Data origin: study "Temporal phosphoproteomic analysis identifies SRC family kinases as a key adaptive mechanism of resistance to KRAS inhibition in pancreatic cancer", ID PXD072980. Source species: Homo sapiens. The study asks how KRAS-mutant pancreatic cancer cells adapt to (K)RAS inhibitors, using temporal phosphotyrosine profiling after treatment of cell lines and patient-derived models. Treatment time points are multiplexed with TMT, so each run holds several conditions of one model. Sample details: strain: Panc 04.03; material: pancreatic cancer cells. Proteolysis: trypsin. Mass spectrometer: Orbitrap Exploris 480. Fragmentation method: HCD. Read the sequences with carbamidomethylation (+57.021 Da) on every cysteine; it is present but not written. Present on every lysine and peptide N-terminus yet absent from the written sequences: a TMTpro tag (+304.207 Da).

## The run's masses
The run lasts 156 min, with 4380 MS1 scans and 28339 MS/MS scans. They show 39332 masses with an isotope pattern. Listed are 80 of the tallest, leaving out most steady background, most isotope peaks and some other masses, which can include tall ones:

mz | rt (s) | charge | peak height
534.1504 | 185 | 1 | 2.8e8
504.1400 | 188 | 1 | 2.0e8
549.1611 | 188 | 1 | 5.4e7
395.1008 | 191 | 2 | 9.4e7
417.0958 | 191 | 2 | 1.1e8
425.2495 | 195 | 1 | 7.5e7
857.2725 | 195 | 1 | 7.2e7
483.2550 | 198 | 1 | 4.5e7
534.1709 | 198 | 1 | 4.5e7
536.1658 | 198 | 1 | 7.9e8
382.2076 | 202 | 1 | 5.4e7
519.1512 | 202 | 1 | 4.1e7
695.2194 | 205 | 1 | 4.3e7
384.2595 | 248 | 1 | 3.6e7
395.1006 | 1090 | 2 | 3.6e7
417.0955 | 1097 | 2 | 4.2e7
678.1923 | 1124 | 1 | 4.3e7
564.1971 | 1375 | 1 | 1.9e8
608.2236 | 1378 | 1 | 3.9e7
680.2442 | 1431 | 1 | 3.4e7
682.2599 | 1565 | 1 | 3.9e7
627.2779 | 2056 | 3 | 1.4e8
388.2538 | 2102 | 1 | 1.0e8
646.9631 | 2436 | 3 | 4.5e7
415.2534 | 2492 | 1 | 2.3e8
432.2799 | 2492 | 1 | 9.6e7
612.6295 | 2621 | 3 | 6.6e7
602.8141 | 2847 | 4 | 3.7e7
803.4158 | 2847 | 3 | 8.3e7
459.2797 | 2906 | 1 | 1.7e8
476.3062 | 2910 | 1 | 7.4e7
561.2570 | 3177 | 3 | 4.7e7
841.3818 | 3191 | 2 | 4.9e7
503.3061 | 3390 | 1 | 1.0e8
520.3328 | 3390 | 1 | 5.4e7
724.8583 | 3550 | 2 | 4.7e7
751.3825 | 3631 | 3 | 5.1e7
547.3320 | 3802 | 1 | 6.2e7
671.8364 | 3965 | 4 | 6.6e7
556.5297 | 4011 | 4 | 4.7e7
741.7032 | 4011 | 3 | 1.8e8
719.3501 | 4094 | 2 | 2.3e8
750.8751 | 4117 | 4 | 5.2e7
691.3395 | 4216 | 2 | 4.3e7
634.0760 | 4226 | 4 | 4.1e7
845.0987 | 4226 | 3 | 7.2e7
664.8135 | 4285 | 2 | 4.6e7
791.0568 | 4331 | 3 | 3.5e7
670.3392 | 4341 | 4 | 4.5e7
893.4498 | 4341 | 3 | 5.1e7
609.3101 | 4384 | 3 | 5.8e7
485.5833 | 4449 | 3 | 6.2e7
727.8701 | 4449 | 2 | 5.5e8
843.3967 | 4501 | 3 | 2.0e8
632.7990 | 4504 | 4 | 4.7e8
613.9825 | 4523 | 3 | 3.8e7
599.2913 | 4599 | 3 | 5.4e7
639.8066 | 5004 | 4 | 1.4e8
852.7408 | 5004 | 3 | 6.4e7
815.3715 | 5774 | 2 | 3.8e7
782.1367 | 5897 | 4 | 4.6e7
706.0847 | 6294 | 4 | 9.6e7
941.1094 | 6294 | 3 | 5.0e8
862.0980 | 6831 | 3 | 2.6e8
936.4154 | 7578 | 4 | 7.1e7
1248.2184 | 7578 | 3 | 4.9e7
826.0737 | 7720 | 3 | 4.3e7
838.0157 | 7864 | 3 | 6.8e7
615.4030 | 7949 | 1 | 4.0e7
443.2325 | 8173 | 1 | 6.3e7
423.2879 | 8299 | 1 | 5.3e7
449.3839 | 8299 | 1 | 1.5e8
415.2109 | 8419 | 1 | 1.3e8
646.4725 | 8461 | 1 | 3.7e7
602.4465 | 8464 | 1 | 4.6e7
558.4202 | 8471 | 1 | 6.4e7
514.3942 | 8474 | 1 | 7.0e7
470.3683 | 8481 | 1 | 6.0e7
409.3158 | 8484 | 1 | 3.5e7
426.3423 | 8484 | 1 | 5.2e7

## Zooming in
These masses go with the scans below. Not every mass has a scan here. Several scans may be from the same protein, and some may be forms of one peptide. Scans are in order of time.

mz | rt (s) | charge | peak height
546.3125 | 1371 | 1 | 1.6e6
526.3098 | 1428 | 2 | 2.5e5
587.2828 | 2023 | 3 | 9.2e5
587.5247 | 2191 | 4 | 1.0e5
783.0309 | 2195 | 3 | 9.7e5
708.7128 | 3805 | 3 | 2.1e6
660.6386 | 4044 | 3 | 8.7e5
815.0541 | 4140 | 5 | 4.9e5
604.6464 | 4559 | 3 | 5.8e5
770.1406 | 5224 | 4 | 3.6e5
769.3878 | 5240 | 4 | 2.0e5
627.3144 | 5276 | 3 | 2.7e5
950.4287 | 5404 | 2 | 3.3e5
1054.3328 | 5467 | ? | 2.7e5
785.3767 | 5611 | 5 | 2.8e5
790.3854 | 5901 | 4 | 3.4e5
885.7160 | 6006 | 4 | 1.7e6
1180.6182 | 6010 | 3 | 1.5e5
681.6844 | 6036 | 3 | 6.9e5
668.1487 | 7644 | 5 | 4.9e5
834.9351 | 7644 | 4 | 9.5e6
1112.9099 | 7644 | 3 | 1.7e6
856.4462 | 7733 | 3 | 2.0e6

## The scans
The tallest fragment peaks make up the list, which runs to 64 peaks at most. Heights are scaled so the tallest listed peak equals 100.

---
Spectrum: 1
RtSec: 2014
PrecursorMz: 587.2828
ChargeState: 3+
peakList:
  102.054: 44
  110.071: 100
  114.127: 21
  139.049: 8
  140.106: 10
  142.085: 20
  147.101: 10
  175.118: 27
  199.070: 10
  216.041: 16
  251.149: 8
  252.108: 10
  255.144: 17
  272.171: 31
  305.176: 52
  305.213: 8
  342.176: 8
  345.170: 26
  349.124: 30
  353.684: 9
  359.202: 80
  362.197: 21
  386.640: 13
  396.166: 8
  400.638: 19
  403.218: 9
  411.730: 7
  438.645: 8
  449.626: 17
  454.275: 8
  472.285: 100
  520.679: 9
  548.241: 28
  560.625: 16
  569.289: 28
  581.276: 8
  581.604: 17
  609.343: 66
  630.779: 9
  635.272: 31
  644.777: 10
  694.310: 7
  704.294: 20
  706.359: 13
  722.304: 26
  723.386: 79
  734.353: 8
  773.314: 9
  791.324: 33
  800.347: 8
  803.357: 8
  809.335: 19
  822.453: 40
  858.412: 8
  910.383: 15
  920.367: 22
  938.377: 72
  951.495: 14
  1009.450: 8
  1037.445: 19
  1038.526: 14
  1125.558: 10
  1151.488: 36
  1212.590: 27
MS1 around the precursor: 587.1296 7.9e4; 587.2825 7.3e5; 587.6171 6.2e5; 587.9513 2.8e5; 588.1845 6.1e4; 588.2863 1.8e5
ID: Y[Phospho]SSSEVNHLSPR
Confidence in the match: 0.99
Not ruled out: nothing close
Fragment matches: {"102.054": "imm. E", "110.071": "imm. H", "175.118": "y1", "216.041": "imm. Y(ph)", "251.149": "int(HL)", "252.108": "int(NH)", "255.144": "y2-NH3", "272.171": "y2", "305.176": "y5^2", "305.213": "intact tag", "342.176": "y3-NH3", "353.684": "y6-NH3^2", "359.202": "y3", "362.197": "y6^2", "403.218": "y7-NH3^2", "411.730": "y7^2", "454.275": "y4-H2O", "472.285": "y4", "548.241": "b1", "581.276": "prec-H2O^3", "581.604": "prec-NH3^3", "609.343": "y5", "635.272": "b2", "644.777": "b8^2", "694.310": "a3", "704.294": "b3-H2O", "706.359": "y6-NH3", "722.304": "b3", "723.386": "y6", "791.324": "b4-H2O", "809.335": "b4", "822.453": "y7", "910.383": "a5", "920.367": "b5-H2O", "938.377": "b5", "951.495": "y8", "1009.450": "a6", "1037.445": "b6", "1038.526": "y9", "1125.558": "y10", "1151.488": "b7", "1212.590": "y11"}

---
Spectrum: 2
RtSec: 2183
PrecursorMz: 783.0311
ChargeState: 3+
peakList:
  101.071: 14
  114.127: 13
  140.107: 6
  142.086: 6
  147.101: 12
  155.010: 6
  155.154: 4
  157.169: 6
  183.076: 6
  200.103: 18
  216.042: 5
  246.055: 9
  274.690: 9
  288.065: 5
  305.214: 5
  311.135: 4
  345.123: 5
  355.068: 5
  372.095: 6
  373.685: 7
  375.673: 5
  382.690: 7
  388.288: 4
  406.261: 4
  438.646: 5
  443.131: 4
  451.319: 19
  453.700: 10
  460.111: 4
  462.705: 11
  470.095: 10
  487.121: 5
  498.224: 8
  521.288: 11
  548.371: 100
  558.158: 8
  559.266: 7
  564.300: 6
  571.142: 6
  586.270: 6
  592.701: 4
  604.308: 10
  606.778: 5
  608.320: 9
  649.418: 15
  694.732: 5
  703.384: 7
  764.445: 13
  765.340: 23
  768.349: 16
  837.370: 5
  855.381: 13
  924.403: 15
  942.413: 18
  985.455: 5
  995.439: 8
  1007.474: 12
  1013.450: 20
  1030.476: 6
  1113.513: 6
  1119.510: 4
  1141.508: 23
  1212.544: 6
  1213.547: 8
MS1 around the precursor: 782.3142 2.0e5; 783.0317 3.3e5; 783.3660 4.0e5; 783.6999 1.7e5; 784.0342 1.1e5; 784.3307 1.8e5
ID: TDSCSSAQAQY[Phospho]DTPK
Confidence in the match: 0.99
Not ruled out: nothing close
Fragment matches: {"101.071": "imm. Q", "200.103": "int(AQ)", "216.042": "imm. Y(ph)", "274.690": "y2^2", "305.214": "intact tag", "372.095": "int(QY[Phospho])", "406.261": "b1", "443.131": "int(AQY[Phospho])", "451.319": "y1", "460.111": "int(Y[Phospho]DT)", "487.121": "int(QY[Phospho]D)", "521.288": "b2", "548.371": "y2", "558.158": "int(AQY[Phospho]D)", "559.266": "y6-H2O^2", "608.320": "b3", "649.418": "y3", "764.445": "y4", "768.349": "b4", "837.370": "b5-H2O", "855.381": "b5", "924.403": "b6-H2O", "942.413": "b6", "985.455": "a7", "995.439": "b7-H2O", "1007.474": "y5", "1013.450": "b7", "1113.513": "a8", "1141.508": "b8", "1212.544": "b9", "1213.547": "b9 M+1"}

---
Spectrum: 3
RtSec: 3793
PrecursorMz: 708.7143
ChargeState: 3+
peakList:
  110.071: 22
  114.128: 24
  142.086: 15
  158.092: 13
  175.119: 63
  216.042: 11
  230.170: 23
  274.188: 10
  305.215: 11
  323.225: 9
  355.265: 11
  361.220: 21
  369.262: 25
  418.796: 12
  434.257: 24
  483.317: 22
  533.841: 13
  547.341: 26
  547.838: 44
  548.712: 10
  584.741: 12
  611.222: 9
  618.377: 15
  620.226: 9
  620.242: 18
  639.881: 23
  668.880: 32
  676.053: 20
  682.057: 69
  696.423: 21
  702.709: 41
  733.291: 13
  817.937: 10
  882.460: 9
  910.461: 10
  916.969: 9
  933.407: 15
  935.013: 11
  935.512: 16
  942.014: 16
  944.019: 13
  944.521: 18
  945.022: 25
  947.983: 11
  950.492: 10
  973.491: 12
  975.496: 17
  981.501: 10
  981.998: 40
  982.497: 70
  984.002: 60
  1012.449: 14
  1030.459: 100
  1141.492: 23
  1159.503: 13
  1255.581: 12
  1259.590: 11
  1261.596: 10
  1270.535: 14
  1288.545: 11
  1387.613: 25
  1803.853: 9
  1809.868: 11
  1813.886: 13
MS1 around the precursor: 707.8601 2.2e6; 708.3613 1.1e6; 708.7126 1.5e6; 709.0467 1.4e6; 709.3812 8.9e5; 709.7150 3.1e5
ID: KVEEPSIY[Phospho]ESVR
Confidence in the match: 0.99
Not ruled out: nothing close
Fragment matches: {"158.092": "y1-NH3", "175.119": "y1", "216.042": "imm. Y(ph)", "274.188": "y2", "305.215": "intact tag", "361.220": "y3", "369.262": "b1^2", "418.796": "b2^2", "483.317": "b3^2", "547.838": "b4^2", "639.881": "b6^2", "676.053": "prec-H3PO4^3", "696.423": "b7^2", "702.709": "prec-H2O^3", "733.291": "y5", "817.937": "b8^2", "882.460": "b9^2", "916.969": "b10-H2O^2", "933.407": "y7", "1012.449": "y8-H2O", "1030.459": "y8", "1141.492": "y9-H2O", "1159.503": "y9", "1270.535": "y10-H2O", "1288.545": "y10", "1387.613": "y11"}

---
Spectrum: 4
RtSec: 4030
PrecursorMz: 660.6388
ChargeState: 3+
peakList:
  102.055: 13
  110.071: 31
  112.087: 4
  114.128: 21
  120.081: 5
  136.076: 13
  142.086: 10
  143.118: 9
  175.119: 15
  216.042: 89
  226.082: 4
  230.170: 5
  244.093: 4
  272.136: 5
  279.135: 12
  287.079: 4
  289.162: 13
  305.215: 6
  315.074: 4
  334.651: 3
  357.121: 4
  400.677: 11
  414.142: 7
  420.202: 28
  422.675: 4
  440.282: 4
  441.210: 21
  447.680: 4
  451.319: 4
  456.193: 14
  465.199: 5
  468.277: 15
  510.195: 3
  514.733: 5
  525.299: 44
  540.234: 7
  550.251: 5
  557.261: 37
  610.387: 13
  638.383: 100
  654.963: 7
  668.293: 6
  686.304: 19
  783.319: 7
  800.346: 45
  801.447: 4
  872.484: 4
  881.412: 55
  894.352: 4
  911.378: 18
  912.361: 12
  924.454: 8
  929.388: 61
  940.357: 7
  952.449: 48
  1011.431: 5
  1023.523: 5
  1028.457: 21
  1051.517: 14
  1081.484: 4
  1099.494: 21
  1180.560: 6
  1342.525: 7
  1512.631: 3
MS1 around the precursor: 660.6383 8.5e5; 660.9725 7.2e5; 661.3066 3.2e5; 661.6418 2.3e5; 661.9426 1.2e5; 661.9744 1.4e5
ID: YGIY[Phospho]AVENEHMNR
Confidence in the match: 0.99
Not ruled out: nothing close
Fragment matches: {"102.055": "imm. E", "110.071": "imm. H", "112.087": "imm. R-NH3", "136.076": "imm. Y", "175.119": "y1", "216.042": "imm. Y(ph)", "226.082": "int(EN-H2O)", "244.093": "int(EN)", "272.136": "y2-NH3", "279.135": "y4^2", "287.079": "int(Y[Phospho]A-CO)", "289.162": "y2", "305.215": "intact tag", "315.074": "int(Y[Phospho]A)", "334.651": "y5-H2O^2", "357.121": "int(IY[Phospho])", "400.677": "y6^2", "414.142": "int(GIY[Phospho])", "420.202": "y3", "440.282": "a1", "456.193": "y7-H2O^2", "465.199": "y7^2", "468.277": "b1", "510.195": "int(ENEH)", "514.733": "y8^2", "525.299": "b2", "540.234": "y4-NH3", "550.251": "y9^2", "557.261": "y4", "610.387": "a3", "638.383": "b3", "654.963": "prec-NH3^3", "668.293": "y5-H2O", "686.304": "y5", "783.319": "y6-NH3", "800.346": "y6", "881.412": "b4", "911.378": "y7-H2O", "912.361": "y7-NH3", "924.454": "a5", "929.388": "y7", "952.449": "b5", "1011.431": "y8-NH3", "1023.523": "a6", "1028.457": "y8", "1051.517": "b6", "1081.484": "y9-H2O", "1099.494": "y9", "1180.560": "b7", "1342.525": "y10", "1512.631": "y12"}

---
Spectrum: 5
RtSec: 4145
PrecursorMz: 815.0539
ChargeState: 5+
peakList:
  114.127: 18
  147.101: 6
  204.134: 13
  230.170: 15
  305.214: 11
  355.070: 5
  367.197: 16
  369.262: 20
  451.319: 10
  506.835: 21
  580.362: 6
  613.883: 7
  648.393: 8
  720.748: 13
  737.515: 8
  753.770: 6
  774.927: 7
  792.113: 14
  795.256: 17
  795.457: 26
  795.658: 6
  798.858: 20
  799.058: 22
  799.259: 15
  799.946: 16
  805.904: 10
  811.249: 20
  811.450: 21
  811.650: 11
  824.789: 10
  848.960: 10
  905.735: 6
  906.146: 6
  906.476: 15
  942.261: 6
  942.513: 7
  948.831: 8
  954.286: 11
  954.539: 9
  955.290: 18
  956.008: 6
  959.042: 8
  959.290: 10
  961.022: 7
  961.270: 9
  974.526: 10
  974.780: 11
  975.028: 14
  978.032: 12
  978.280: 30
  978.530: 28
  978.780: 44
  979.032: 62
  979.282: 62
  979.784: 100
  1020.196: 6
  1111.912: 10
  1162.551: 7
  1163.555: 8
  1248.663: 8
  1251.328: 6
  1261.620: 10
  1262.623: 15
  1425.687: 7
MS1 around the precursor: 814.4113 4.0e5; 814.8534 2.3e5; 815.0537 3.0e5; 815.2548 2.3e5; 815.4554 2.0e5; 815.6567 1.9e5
ID: KPSTSSVTSDEKVDY[Phospho]VQVDKEK as its M+1 isotope
Confidence in the match: 0.99
Not ruled out: nothing close
Fragment matches: {"305.214": "intact tag", "369.262": "b1^2", "451.319": "y1", "506.835": "y3^2", "580.362": "y2", "613.883": "y5^2", "648.393": "b7^2", "720.748": "b12^3", "737.515": "b1", "753.770": "b13^3", "792.113": "b14^3", "795.256": "prec-H3PO4^5", "795.457": "prec-H3PO4^5 M+1", "795.658": "prec-H3PO4^5 M+2", "799.946": "b10^2", "811.249": "prec-H2O^5", "811.450": "prec-NH3^5", "811.650": "prec-NH3^5 M+1", "824.789": "y12^3", "848.960": "y8^2", "906.146": "b16^3", "906.476": "y9^2", "948.831": "b17^3", "956.008": "y10^2", "1020.196": "b19^3", "1111.912": "y21^3"}

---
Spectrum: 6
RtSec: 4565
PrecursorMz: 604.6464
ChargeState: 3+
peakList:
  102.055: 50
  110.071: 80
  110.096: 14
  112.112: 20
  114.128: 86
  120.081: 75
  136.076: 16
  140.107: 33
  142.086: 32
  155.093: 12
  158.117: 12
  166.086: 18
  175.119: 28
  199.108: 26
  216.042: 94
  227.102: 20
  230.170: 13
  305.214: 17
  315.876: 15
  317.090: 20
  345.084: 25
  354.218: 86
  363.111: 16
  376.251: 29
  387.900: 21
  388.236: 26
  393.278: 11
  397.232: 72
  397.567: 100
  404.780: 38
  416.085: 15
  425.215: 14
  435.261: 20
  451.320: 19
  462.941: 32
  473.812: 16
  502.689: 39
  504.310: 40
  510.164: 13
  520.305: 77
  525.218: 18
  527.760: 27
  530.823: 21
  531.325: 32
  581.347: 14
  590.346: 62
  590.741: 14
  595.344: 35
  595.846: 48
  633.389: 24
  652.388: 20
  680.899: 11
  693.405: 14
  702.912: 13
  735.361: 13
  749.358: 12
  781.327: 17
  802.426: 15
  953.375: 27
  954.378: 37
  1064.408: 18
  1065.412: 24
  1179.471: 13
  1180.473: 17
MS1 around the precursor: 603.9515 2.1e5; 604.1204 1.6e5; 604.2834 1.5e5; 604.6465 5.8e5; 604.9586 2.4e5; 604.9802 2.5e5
ID: AKHDELTY[Phospho]F
Confidence in the match: 0.85
Not ruled out: AKHDELT[Phospho]YF, probability 0.15
The peaks do not settle the modification site.
Fragment matches, assuming the first: {"102.055": "imm. E", "110.071": "imm. H", "120.081": "imm. F", "136.076": "imm. Y", "166.086": "y1", "216.042": "imm. Y(ph)", "305.214": "intact tag", "376.251": "b1", "404.780": "b2^2", "502.689": "y7^2", "510.164": "y3", "530.823": "b4^2", "595.344": "b5^2", "595.846": "b5^2 M+1", "693.405": "b7-H2O^2"}

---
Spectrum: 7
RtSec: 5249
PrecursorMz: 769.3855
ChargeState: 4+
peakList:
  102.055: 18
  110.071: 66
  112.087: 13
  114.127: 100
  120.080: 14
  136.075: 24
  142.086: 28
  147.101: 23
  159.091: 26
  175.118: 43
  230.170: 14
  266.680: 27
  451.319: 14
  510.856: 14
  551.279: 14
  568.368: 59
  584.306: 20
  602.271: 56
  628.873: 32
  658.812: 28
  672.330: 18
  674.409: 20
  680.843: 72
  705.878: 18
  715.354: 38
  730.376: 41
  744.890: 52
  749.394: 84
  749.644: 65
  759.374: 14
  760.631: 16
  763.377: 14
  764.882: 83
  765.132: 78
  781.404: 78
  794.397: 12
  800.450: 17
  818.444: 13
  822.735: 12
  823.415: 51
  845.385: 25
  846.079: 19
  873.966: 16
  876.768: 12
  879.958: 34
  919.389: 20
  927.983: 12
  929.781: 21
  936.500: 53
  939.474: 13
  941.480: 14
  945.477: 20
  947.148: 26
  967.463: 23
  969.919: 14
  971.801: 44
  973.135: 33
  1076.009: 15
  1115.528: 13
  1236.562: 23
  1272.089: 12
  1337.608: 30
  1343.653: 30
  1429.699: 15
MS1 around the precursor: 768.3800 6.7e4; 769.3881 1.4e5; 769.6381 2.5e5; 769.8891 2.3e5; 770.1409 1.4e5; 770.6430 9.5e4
ID: ARPSEY[Phospho]DLLWVPGRGPDGNAHNLR
Confidence in the match: 0.90
Not ruled out: nothing close
Fragment matches: {"102.055": "imm. E", "110.071": "imm. H", "112.087": "imm. R-NH3", "136.075": "imm. Y", "159.091": "imm. W", "175.118": "y1", "266.680": "b2^2", "602.271": "b7^2", "658.812": "b8^2", "672.330": "y13-NH3^2", "680.843": "y13^2", "715.354": "b9^2", "730.376": "y14^2", "744.890": "prec-H3PO4^4", "764.882": "prec-H2O^4", "765.132": "prec-NH3^4", "781.404": "y7", "823.415": "y15^2", "846.079": "b20^3", "879.958": "y16^2", "927.983": "y17-NH3^2", "929.781": "b22^3", "936.500": "y17^2", "1115.528": "y19^2", "1272.089": "y22^2", "1343.653": "y13-NH3", "1429.699": "b9"}

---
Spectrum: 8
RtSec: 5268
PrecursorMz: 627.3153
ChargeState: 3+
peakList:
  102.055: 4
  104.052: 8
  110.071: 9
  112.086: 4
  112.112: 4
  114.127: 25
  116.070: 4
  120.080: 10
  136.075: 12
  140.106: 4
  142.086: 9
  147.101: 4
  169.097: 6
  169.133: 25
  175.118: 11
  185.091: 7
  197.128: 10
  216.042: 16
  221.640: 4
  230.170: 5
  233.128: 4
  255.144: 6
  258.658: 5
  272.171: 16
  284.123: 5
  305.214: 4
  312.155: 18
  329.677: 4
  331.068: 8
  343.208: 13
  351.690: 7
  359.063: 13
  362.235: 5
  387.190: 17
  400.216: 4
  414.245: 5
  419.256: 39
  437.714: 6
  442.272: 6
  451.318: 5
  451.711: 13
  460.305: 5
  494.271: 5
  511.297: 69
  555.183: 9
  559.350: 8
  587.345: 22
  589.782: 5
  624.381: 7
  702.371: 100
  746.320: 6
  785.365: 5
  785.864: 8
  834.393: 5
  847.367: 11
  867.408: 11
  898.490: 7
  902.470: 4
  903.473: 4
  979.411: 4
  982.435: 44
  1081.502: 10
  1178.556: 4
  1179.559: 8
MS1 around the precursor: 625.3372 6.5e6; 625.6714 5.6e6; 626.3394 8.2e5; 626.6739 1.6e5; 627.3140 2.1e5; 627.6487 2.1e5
ID: GGPADPVDY[Phospho]LPAAPR
Confidence in the match: 0.99
Not ruled out: nothing close
Fragment matches: {"112.086": "imm. R-NH3", "136.075": "imm. Y", "169.097": "int(PA)", "169.133": "int(PV-CO)", "175.118": "y1", "197.128": "int(PV)", "216.042": "imm. Y(ph)", "255.144": "y2-NH3", "272.171": "y2", "284.123": "int(PAD)", "305.214": "intact tag", "312.155": "int(DPV)", "331.068": "int(DY[Phospho]-CO)", "343.208": "y3", "359.063": "int(DY[Phospho])", "362.235": "b1", "414.245": "y4", "419.256": "b2", "494.271": "y5-NH3", "511.297": "y5", "555.183": "int(PVDY[Phospho])", "559.350": "a4", "587.345": "b4", "589.782": "y10^2", "624.381": "y6", "702.371": "b5", "867.408": "y7", "898.490": "b7", "982.435": "y8", "1081.502": "y9", "1178.556": "y10"}

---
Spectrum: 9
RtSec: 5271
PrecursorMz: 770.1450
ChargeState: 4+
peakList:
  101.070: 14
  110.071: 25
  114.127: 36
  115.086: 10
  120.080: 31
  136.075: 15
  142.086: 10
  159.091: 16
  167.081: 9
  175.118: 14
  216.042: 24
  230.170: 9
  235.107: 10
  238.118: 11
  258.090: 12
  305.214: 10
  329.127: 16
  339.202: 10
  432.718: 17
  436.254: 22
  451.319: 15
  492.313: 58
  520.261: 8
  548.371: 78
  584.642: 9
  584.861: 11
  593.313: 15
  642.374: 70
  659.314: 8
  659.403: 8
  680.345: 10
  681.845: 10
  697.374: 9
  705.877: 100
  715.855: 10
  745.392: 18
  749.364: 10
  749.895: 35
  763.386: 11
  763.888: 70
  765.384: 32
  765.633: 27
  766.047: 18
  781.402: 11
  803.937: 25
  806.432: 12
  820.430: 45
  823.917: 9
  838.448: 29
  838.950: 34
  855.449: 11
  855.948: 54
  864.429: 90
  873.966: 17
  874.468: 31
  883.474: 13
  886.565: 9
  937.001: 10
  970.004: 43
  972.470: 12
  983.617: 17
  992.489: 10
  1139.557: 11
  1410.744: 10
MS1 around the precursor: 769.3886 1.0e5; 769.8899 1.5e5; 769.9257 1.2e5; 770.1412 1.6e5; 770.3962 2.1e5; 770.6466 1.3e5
ID: KSTGSVDY[Phospho]LALDFQPSSPSPHR
Confidence in the match: 0.99
Not ruled out: nothing close
Fragment matches: {"101.070": "imm. Q", "110.071": "imm. H", "120.080": "imm. F", "136.075": "imm. Y", "175.118": "y1", "216.042": "imm. Y(ph)", "305.214": "intact tag", "432.718": "y8^2", "584.861": "b6^2", "593.313": "y5", "642.374": "b7^2", "680.345": "y6", "749.364": "y7-H2O", "763.888": "b8^2", "765.633": "prec-H2O^4", "820.430": "b9^2", "855.948": "b10^2", "864.429": "y8", "970.004": "b12^2", "992.489": "y9", "1139.557": "y10"}

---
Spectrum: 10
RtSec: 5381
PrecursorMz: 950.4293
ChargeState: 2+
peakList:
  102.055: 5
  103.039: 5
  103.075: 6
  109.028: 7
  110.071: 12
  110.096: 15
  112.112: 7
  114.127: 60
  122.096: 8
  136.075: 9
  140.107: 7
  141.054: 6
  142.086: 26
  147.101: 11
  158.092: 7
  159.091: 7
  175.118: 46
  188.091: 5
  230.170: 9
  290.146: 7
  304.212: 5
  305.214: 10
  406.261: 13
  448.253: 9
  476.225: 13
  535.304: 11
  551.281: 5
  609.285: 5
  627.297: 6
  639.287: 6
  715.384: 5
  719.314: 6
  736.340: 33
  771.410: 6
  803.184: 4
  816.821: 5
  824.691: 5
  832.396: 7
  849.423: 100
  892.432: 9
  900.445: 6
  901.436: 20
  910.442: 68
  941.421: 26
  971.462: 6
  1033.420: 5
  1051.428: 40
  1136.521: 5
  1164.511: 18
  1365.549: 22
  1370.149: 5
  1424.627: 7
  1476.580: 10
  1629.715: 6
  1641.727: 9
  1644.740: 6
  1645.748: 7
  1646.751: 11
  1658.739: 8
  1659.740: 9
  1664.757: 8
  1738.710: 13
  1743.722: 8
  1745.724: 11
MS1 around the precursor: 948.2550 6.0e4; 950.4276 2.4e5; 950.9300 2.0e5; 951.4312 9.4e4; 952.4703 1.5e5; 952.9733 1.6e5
ID: TEGTY[Phospho]DLPYWDR
Confidence in the match: 0.99
Not ruled out: nothing close
Fragment matches: {"102.055": "imm. E", "136.075": "imm. Y", "158.092": "y1-NH3", "159.091": "imm. W", "175.118": "y1", "290.146": "y2", "305.214": "intact tag", "406.261": "b1", "476.225": "y3", "535.304": "b2", "639.287": "y4", "719.314": "y5-NH3", "736.340": "y5", "832.396": "y6-NH3", "849.423": "y6", "901.436": "prec-H3PO4^2", "941.421": "prec-H2O^2", "1033.420": "b6-H2O", "1051.428": "b6", "1136.521": "a7", "1164.511": "b7", "1365.549": "y10", "1424.627": "b9", "1476.580": "y11-H2O"}

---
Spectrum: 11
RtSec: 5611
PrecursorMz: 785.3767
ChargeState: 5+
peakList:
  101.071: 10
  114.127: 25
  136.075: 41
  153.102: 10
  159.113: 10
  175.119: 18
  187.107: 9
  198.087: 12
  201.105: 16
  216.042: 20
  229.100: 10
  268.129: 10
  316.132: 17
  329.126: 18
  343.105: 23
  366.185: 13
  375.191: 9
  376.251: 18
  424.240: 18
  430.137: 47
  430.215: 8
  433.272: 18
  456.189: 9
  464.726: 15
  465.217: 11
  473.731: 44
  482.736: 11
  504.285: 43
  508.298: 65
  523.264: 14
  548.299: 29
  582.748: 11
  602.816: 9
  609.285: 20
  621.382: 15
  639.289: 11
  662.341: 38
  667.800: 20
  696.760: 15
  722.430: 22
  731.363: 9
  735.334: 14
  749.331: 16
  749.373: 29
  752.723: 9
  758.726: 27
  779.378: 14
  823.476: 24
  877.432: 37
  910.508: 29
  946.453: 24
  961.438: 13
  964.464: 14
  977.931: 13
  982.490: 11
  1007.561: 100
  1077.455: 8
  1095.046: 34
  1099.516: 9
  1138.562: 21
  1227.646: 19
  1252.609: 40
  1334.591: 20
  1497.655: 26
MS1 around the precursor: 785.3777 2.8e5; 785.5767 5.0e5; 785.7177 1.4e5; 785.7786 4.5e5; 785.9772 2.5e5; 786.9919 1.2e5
ID: AGDNSQSVY[Phospho]IPMSPGAHHFDSLGYPSTTLPVHR
Confidence in the match: 0.95
Not ruled out: nothing close
Fragment matches: {"101.071": "imm. Q", "136.075": "imm. Y", "159.113": "int(SV-CO)", "175.119": "y1", "187.107": "int(SV)", "201.105": "int(PM-CO)", "216.042": "imm. Y(ph)", "229.100": "int(PM)", "316.132": "int(PMS)", "343.105": "int(VY[Phospho])", "376.251": "b1", "430.137": "int(SVY[Phospho])", "433.272": "b2", "456.189": "int(VY[Phospho]I)", "504.285": "y9^2", "508.298": "y4", "548.299": "b3", "621.382": "y5", "662.341": "b4", "722.430": "y6", "731.363": "b5-H2O", "749.373": "b5", "823.476": "y7", "877.432": "b6", "910.508": "y8", "946.453": "b7-H2O", "964.464": "b7", "982.490": "y17^2", "1007.561": "y9", "1095.046": "y20^2", "1138.562": "y21^2", "1227.646": "y11", "1252.609": "y23^2"}

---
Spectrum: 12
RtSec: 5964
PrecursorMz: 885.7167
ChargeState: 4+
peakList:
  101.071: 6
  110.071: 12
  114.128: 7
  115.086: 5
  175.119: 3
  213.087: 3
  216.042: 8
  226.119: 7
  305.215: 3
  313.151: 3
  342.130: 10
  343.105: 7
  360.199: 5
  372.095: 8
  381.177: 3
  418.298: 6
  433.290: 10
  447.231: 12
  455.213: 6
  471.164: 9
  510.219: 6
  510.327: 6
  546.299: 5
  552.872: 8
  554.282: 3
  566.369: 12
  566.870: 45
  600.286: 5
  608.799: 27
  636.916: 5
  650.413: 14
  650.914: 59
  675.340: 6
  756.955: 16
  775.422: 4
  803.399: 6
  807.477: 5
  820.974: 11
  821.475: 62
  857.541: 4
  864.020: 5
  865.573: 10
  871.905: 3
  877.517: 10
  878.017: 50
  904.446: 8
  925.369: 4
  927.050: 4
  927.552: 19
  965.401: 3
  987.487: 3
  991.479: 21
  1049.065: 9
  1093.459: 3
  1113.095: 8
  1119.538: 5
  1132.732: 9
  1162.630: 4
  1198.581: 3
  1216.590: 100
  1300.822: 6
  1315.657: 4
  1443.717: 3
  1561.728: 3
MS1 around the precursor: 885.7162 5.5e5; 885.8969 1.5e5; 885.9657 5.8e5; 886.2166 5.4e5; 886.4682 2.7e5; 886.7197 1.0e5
ID: AGKPGLPAPDELVY[Phospho]QVPQSTQEVSGAGR
Confidence in the match: 0.99
Not ruled out: nothing close
Fragment matches: {"101.071": "imm. Q", "175.119": "y1", "213.087": "int(PD)", "216.042": "imm. Y(ph)", "226.119": "int(PQ)", "305.215": "intact tag", "313.151": "int(PQS)", "342.130": "int(PDE)", "343.105": "int(VY[Phospho])", "360.199": "y4", "372.095": "int(Y[Phospho]Q)", "381.177": "int(PAPD)", "433.290": "b3^2", "447.231": "y5", "455.213": "int(PDEL)", "471.164": "int(VY[Phospho]Q)", "510.219": "int(PAPDE)", "510.327": "b5^2", "546.299": "y6", "554.282": "int(PDELV)", "566.870": "b6^2", "600.286": "y12-NH3^2", "608.799": "y12^2", "650.914": "b8^2", "675.340": "y7", "756.955": "b10^2", "803.399": "y8", "821.475": "b11^2", "865.573": "b3", "878.017": "b12^2", "904.446": "y9", "927.552": "b13^2", "991.479": "y10", "1049.065": "b14^2", "1113.095": "b15^2", "1119.538": "y11", "1132.732": "b6", "1162.630": "b16^2", "1198.581": "y12-H2O", "1216.590": "y12", "1300.822": "b8", "1315.657": "y13", "1443.717": "y14"}

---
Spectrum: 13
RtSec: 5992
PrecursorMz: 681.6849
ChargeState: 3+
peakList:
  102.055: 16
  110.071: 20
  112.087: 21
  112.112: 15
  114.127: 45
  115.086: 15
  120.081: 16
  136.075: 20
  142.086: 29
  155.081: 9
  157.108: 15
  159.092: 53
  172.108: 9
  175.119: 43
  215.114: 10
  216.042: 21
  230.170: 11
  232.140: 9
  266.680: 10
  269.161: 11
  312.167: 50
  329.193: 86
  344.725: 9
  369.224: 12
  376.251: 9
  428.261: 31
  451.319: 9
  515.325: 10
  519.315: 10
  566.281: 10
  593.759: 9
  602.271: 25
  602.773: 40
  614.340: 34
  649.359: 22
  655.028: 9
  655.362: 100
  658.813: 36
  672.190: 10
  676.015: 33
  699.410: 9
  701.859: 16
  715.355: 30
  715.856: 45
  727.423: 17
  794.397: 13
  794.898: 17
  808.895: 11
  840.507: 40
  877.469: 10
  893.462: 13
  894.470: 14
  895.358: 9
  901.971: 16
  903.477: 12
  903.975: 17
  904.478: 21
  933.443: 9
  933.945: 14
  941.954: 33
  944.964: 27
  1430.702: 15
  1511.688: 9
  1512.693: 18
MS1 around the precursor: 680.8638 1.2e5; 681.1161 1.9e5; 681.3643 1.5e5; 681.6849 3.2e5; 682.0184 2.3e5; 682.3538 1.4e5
Against scan 7, this peptide measures about 1031.48 Da lighter. Shared peaks include that scan's b2^2, b7^2, b8^2, b9^2 and y1.
ID: ARPSEY[Phospho]DLLWVPGR
Confidence in the match: 0.99
Not ruled out: nothing close
Fragment matches: {"102.055": "imm. E", "112.087": "imm. R-NH3", "136.075": "imm. Y", "155.081": "int(PG)", "157.108": "y1-H2O", "159.092": "imm. W", "175.119": "y1", "215.114": "y2-NH3", "216.042": "imm. Y(ph)", "232.140": "y2", "266.680": "b2^2", "312.167": "y3-NH3", "329.193": "y3", "376.251": "b1", "428.261": "y4", "515.325": "b2-NH3", "593.759": "b7-NH3^2", "602.271": "b7^2", "614.340": "y5", "658.813": "b8^2", "672.190": "int(PSEY[Phospho]D)", "676.015": "prec-NH3^3", "699.410": "b4-NH3", "715.355": "b9^2", "715.856": "b9^2 M+1", "727.423": "y6", "840.507": "y7", "1511.688": "y12"}

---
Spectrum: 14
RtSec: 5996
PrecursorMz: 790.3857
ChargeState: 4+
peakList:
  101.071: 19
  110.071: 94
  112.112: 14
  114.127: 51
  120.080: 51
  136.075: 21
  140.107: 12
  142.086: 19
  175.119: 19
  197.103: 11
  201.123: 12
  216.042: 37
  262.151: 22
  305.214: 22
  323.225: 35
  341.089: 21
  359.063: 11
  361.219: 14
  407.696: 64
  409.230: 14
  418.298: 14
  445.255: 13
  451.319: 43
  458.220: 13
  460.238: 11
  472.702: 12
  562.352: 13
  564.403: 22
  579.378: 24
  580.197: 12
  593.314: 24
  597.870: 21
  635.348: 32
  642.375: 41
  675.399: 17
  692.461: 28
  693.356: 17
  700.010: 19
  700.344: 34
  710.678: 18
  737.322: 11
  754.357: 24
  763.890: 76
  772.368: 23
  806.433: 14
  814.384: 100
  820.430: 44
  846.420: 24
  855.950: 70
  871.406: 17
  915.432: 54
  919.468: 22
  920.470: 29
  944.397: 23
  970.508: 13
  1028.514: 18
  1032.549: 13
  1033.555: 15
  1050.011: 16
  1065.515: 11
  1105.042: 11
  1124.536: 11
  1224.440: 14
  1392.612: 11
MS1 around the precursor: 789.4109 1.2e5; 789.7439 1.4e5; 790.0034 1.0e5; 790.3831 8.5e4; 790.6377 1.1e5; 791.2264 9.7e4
ID: KSTGSVDY[Phospho]LALDFQPSS[Phospho]PSPHR as its M+1 isotope
Confidence in the match: 0.60
Not ruled out: KSTGSVDY[Phospho]LALDFQPS[Phospho]SPSPHR as its M+1 isotope, probability 0.10
The peaks do not settle the modification site.
Fragment matches, assuming the first: {"101.071": "imm. Q", "110.071": "imm. H", "120.080": "imm. F", "136.075": "imm. Y", "175.119": "y1", "216.042": "imm. Y(ph)", "305.214": "intact tag", "409.230": "y3", "472.702": "y8^2", "593.314": "y5", "642.375": "b7^2", "763.890": "b8^2", "820.430": "b9^2", "846.420": "y8-H3PO4", "855.950": "b10^2", "944.397": "y8"}

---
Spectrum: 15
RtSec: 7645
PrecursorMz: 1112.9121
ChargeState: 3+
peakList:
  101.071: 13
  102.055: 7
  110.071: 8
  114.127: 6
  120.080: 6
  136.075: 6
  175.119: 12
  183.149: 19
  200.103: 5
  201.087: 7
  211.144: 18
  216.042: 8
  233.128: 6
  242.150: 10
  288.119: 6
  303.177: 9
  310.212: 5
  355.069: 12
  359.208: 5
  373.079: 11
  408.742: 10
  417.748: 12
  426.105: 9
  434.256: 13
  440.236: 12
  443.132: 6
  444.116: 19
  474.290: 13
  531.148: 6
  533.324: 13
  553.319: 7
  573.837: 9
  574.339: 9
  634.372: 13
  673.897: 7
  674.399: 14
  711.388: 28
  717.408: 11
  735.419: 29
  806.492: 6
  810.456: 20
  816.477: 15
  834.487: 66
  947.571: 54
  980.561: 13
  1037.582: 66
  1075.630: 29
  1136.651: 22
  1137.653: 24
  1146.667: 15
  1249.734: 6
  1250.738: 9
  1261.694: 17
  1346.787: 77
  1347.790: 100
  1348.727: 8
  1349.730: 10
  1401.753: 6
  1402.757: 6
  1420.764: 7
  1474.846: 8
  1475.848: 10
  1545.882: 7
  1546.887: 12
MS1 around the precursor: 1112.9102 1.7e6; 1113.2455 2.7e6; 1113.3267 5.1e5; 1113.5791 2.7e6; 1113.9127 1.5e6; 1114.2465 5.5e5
ID: EVTTVLQADSAEY[Phospho]AQPLVGGIVGTLHQR
Confidence in the match: 0.95
Not ruled out: nothing close
Fragment matches: {"101.071": "imm. Q", "102.055": "imm. E", "110.071": "imm. H", "136.075": "imm. Y", "175.119": "y1", "183.149": "int(PL-CO)", "200.103": "int(QA)", "201.087": "int(AE)", "211.144": "int(PL)", "216.042": "imm. Y(ph)", "242.150": "int(LQ)", "288.119": "int(SAE)", "303.177": "y2", "310.212": "int(PLV)", "355.069": "int(EY[Phospho]-H2O)", "373.079": "int(EY[Phospho])", "426.105": "int(AEY[Phospho]-H2O)", "434.256": "b1", "440.236": "y3", "443.132": "int(Y[Phospho]AQ)", "444.116": "int(AEY[Phospho])", "531.148": "int(SAEY[Phospho])", "533.324": "b2", "553.319": "y4", "634.372": "b3", "673.897": "y13^2", "711.388": "y6", "717.408": "b4-H2O", "735.419": "b4", "806.492": "a5", "810.456": "y7", "816.477": "b5-H2O", "834.487": "b5", "947.571": "b6", "980.561": "y9", "1037.582": "y10", "1075.630": "b7", "1136.651": "y11", "1137.653": "y11 M+1", "1146.667": "b8", "1249.734": "y12", "1250.738": "y12 M+1", "1261.694": "b9", "1346.787": "y13", "1347.790": "y13 M+1", "1348.727": "b10", "1349.730": "b10 M+1", "1401.753": "b11-H2O", "1402.757": "b11-H2O M+1", "1474.846": "y14", "1475.848": "y14 M+1", "1545.882": "y15", "1546.887": "y15 M+1"}

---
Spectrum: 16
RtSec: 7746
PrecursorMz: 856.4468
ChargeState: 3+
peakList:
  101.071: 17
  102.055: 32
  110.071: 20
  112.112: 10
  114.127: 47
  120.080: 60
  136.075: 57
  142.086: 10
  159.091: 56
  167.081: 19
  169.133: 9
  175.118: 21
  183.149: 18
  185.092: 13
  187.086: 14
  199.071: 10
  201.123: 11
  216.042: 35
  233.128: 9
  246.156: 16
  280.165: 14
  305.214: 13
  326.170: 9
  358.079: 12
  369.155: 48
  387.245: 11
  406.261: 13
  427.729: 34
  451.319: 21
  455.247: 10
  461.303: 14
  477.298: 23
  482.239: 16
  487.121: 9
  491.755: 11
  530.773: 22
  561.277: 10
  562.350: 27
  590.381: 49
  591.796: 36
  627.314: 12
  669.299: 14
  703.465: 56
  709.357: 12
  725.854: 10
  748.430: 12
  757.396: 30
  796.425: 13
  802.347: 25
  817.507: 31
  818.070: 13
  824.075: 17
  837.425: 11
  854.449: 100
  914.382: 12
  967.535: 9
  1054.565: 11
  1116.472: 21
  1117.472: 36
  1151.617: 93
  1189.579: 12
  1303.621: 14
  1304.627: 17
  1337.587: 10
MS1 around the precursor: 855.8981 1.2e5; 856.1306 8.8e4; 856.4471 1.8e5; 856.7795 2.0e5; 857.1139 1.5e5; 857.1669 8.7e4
ID: TALLNY[Phospho]ENLPSLPPVWEAR
Confidence in the match: 0.99
Not ruled out: nothing close
Fragment matches: {"102.055": "imm. E", "136.075": "imm. Y", "159.091": "imm. W", "167.081": "int(PS-H2O)", "175.118": "y1", "185.092": "int(PS)", "201.123": "int(SL)", "216.042": "imm. Y(ph)", "246.156": "y2", "305.214": "intact tag", "358.079": "int(NY[Phospho])", "406.261": "b1", "427.729": "y7^2", "477.298": "b2", "487.121": "int(NY[Phospho]E)", "561.277": "y4", "590.381": "b3", "703.465": "b4", "757.396": "y6", "817.507": "b5", "837.425": "y7-NH3", "854.449": "y7", "967.535": "y8", "1054.565": "y9", "1151.617": "y10", "1189.579": "b7", "1303.621": "b8", "1304.627": "b8 M+1"}

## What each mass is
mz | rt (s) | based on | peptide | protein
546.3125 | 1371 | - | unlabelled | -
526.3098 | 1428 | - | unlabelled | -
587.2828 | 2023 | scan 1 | Y[Phospho]SSSEVNHLSPR | DCBLD2
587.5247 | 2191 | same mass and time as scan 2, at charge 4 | TDSCSSAQAQY[Phospho]DTPK | DCBLD2
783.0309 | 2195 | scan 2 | TDSCSSAQAQY[Phospho]DTPK | DCBLD2
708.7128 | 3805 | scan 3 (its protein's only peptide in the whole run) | KVEEPSIY[Phospho]ESVR | DAPP1 (rests on one peptide)
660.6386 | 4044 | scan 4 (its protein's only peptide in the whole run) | YGIY[Phospho]AVENEHMNR | VTI1B (rests on one peptide)
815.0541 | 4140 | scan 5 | KPSTSSVTSDEKVDY[Phospho]VQVDKEK as its M+1 isotope | GAB2
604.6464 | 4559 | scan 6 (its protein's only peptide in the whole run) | AKHDELTY[Phospho]F (site uncertain) | CSTB (rests on one peptide)
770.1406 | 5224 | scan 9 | KSTGSVDY[Phospho]LALDFQPSSPSPHR | GAB2
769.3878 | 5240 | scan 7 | ARPSEY[Phospho]DLLWVPGRGPDGNAHNLR | PARD3B
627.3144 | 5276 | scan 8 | GGPADPVDY[Phospho]LPAAPR | PARD3B
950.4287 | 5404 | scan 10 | TEGTY[Phospho]DLPYWDR | DCBLD2
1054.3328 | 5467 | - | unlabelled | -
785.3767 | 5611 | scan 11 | AGDNSQSVY[Phospho]IPMSPGAHHFDSLGYPSTTLPVHR | GAB2
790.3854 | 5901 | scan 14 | KSTGSVDY[Phospho]LALDFQPSS[Phospho]PSPHR as its M+1 isotope (uncertain) | GAB2, if the peptide is right
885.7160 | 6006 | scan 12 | AGKPGLPAPDELVY[Phospho]QVPQSTQEVSGAGR | DCBLD2
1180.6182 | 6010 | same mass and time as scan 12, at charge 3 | AGKPGLPAPDELVY[Phospho]QVPQSTQEVSGAGR | DCBLD2
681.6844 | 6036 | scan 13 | ARPSEY[Phospho]DLLWVPGR | PARD3B
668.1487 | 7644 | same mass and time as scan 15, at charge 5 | EVTTVLQADSAEY[Phospho]AQPLVGGIVGTLHQR | DCBLD2
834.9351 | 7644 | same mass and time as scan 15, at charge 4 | EVTTVLQADSAEY[Phospho]AQPLVGGIVGTLHQR | DCBLD2
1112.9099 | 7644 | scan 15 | EVTTVLQADSAEY[Phospho]AQPLVGGIVGTLHQR | DCBLD2
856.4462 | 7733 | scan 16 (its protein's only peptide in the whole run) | TALLNY[Phospho]ENLPSLPPVWEAR | FRS2 (rests on one peptide)

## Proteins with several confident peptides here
- Scans 1, 2, 10, 12 and 15: 5 peptides of Discoidin, CUB and LCCL domain-containing protein 2 (DCBLD2, Q96PD2). These scans cover residues 561-572, 597-636 and 722-764 of its 775 residues.
- Scans 5, 9 and 11: 3 peptides of GRB2-associated-binding protein 2 (GAB2, Q9UQC2). These scans cover residues 468-500 and 607-650 of its 676 residues. Scan 14 may belong here too.
- Scans 7, 8 and 13: 3 peptides of Partitioning defective 3 homolog B (PARD3B, Q8TEW8). These scans cover residues 1051-1074 and 1088-1102 of its 1205 residues.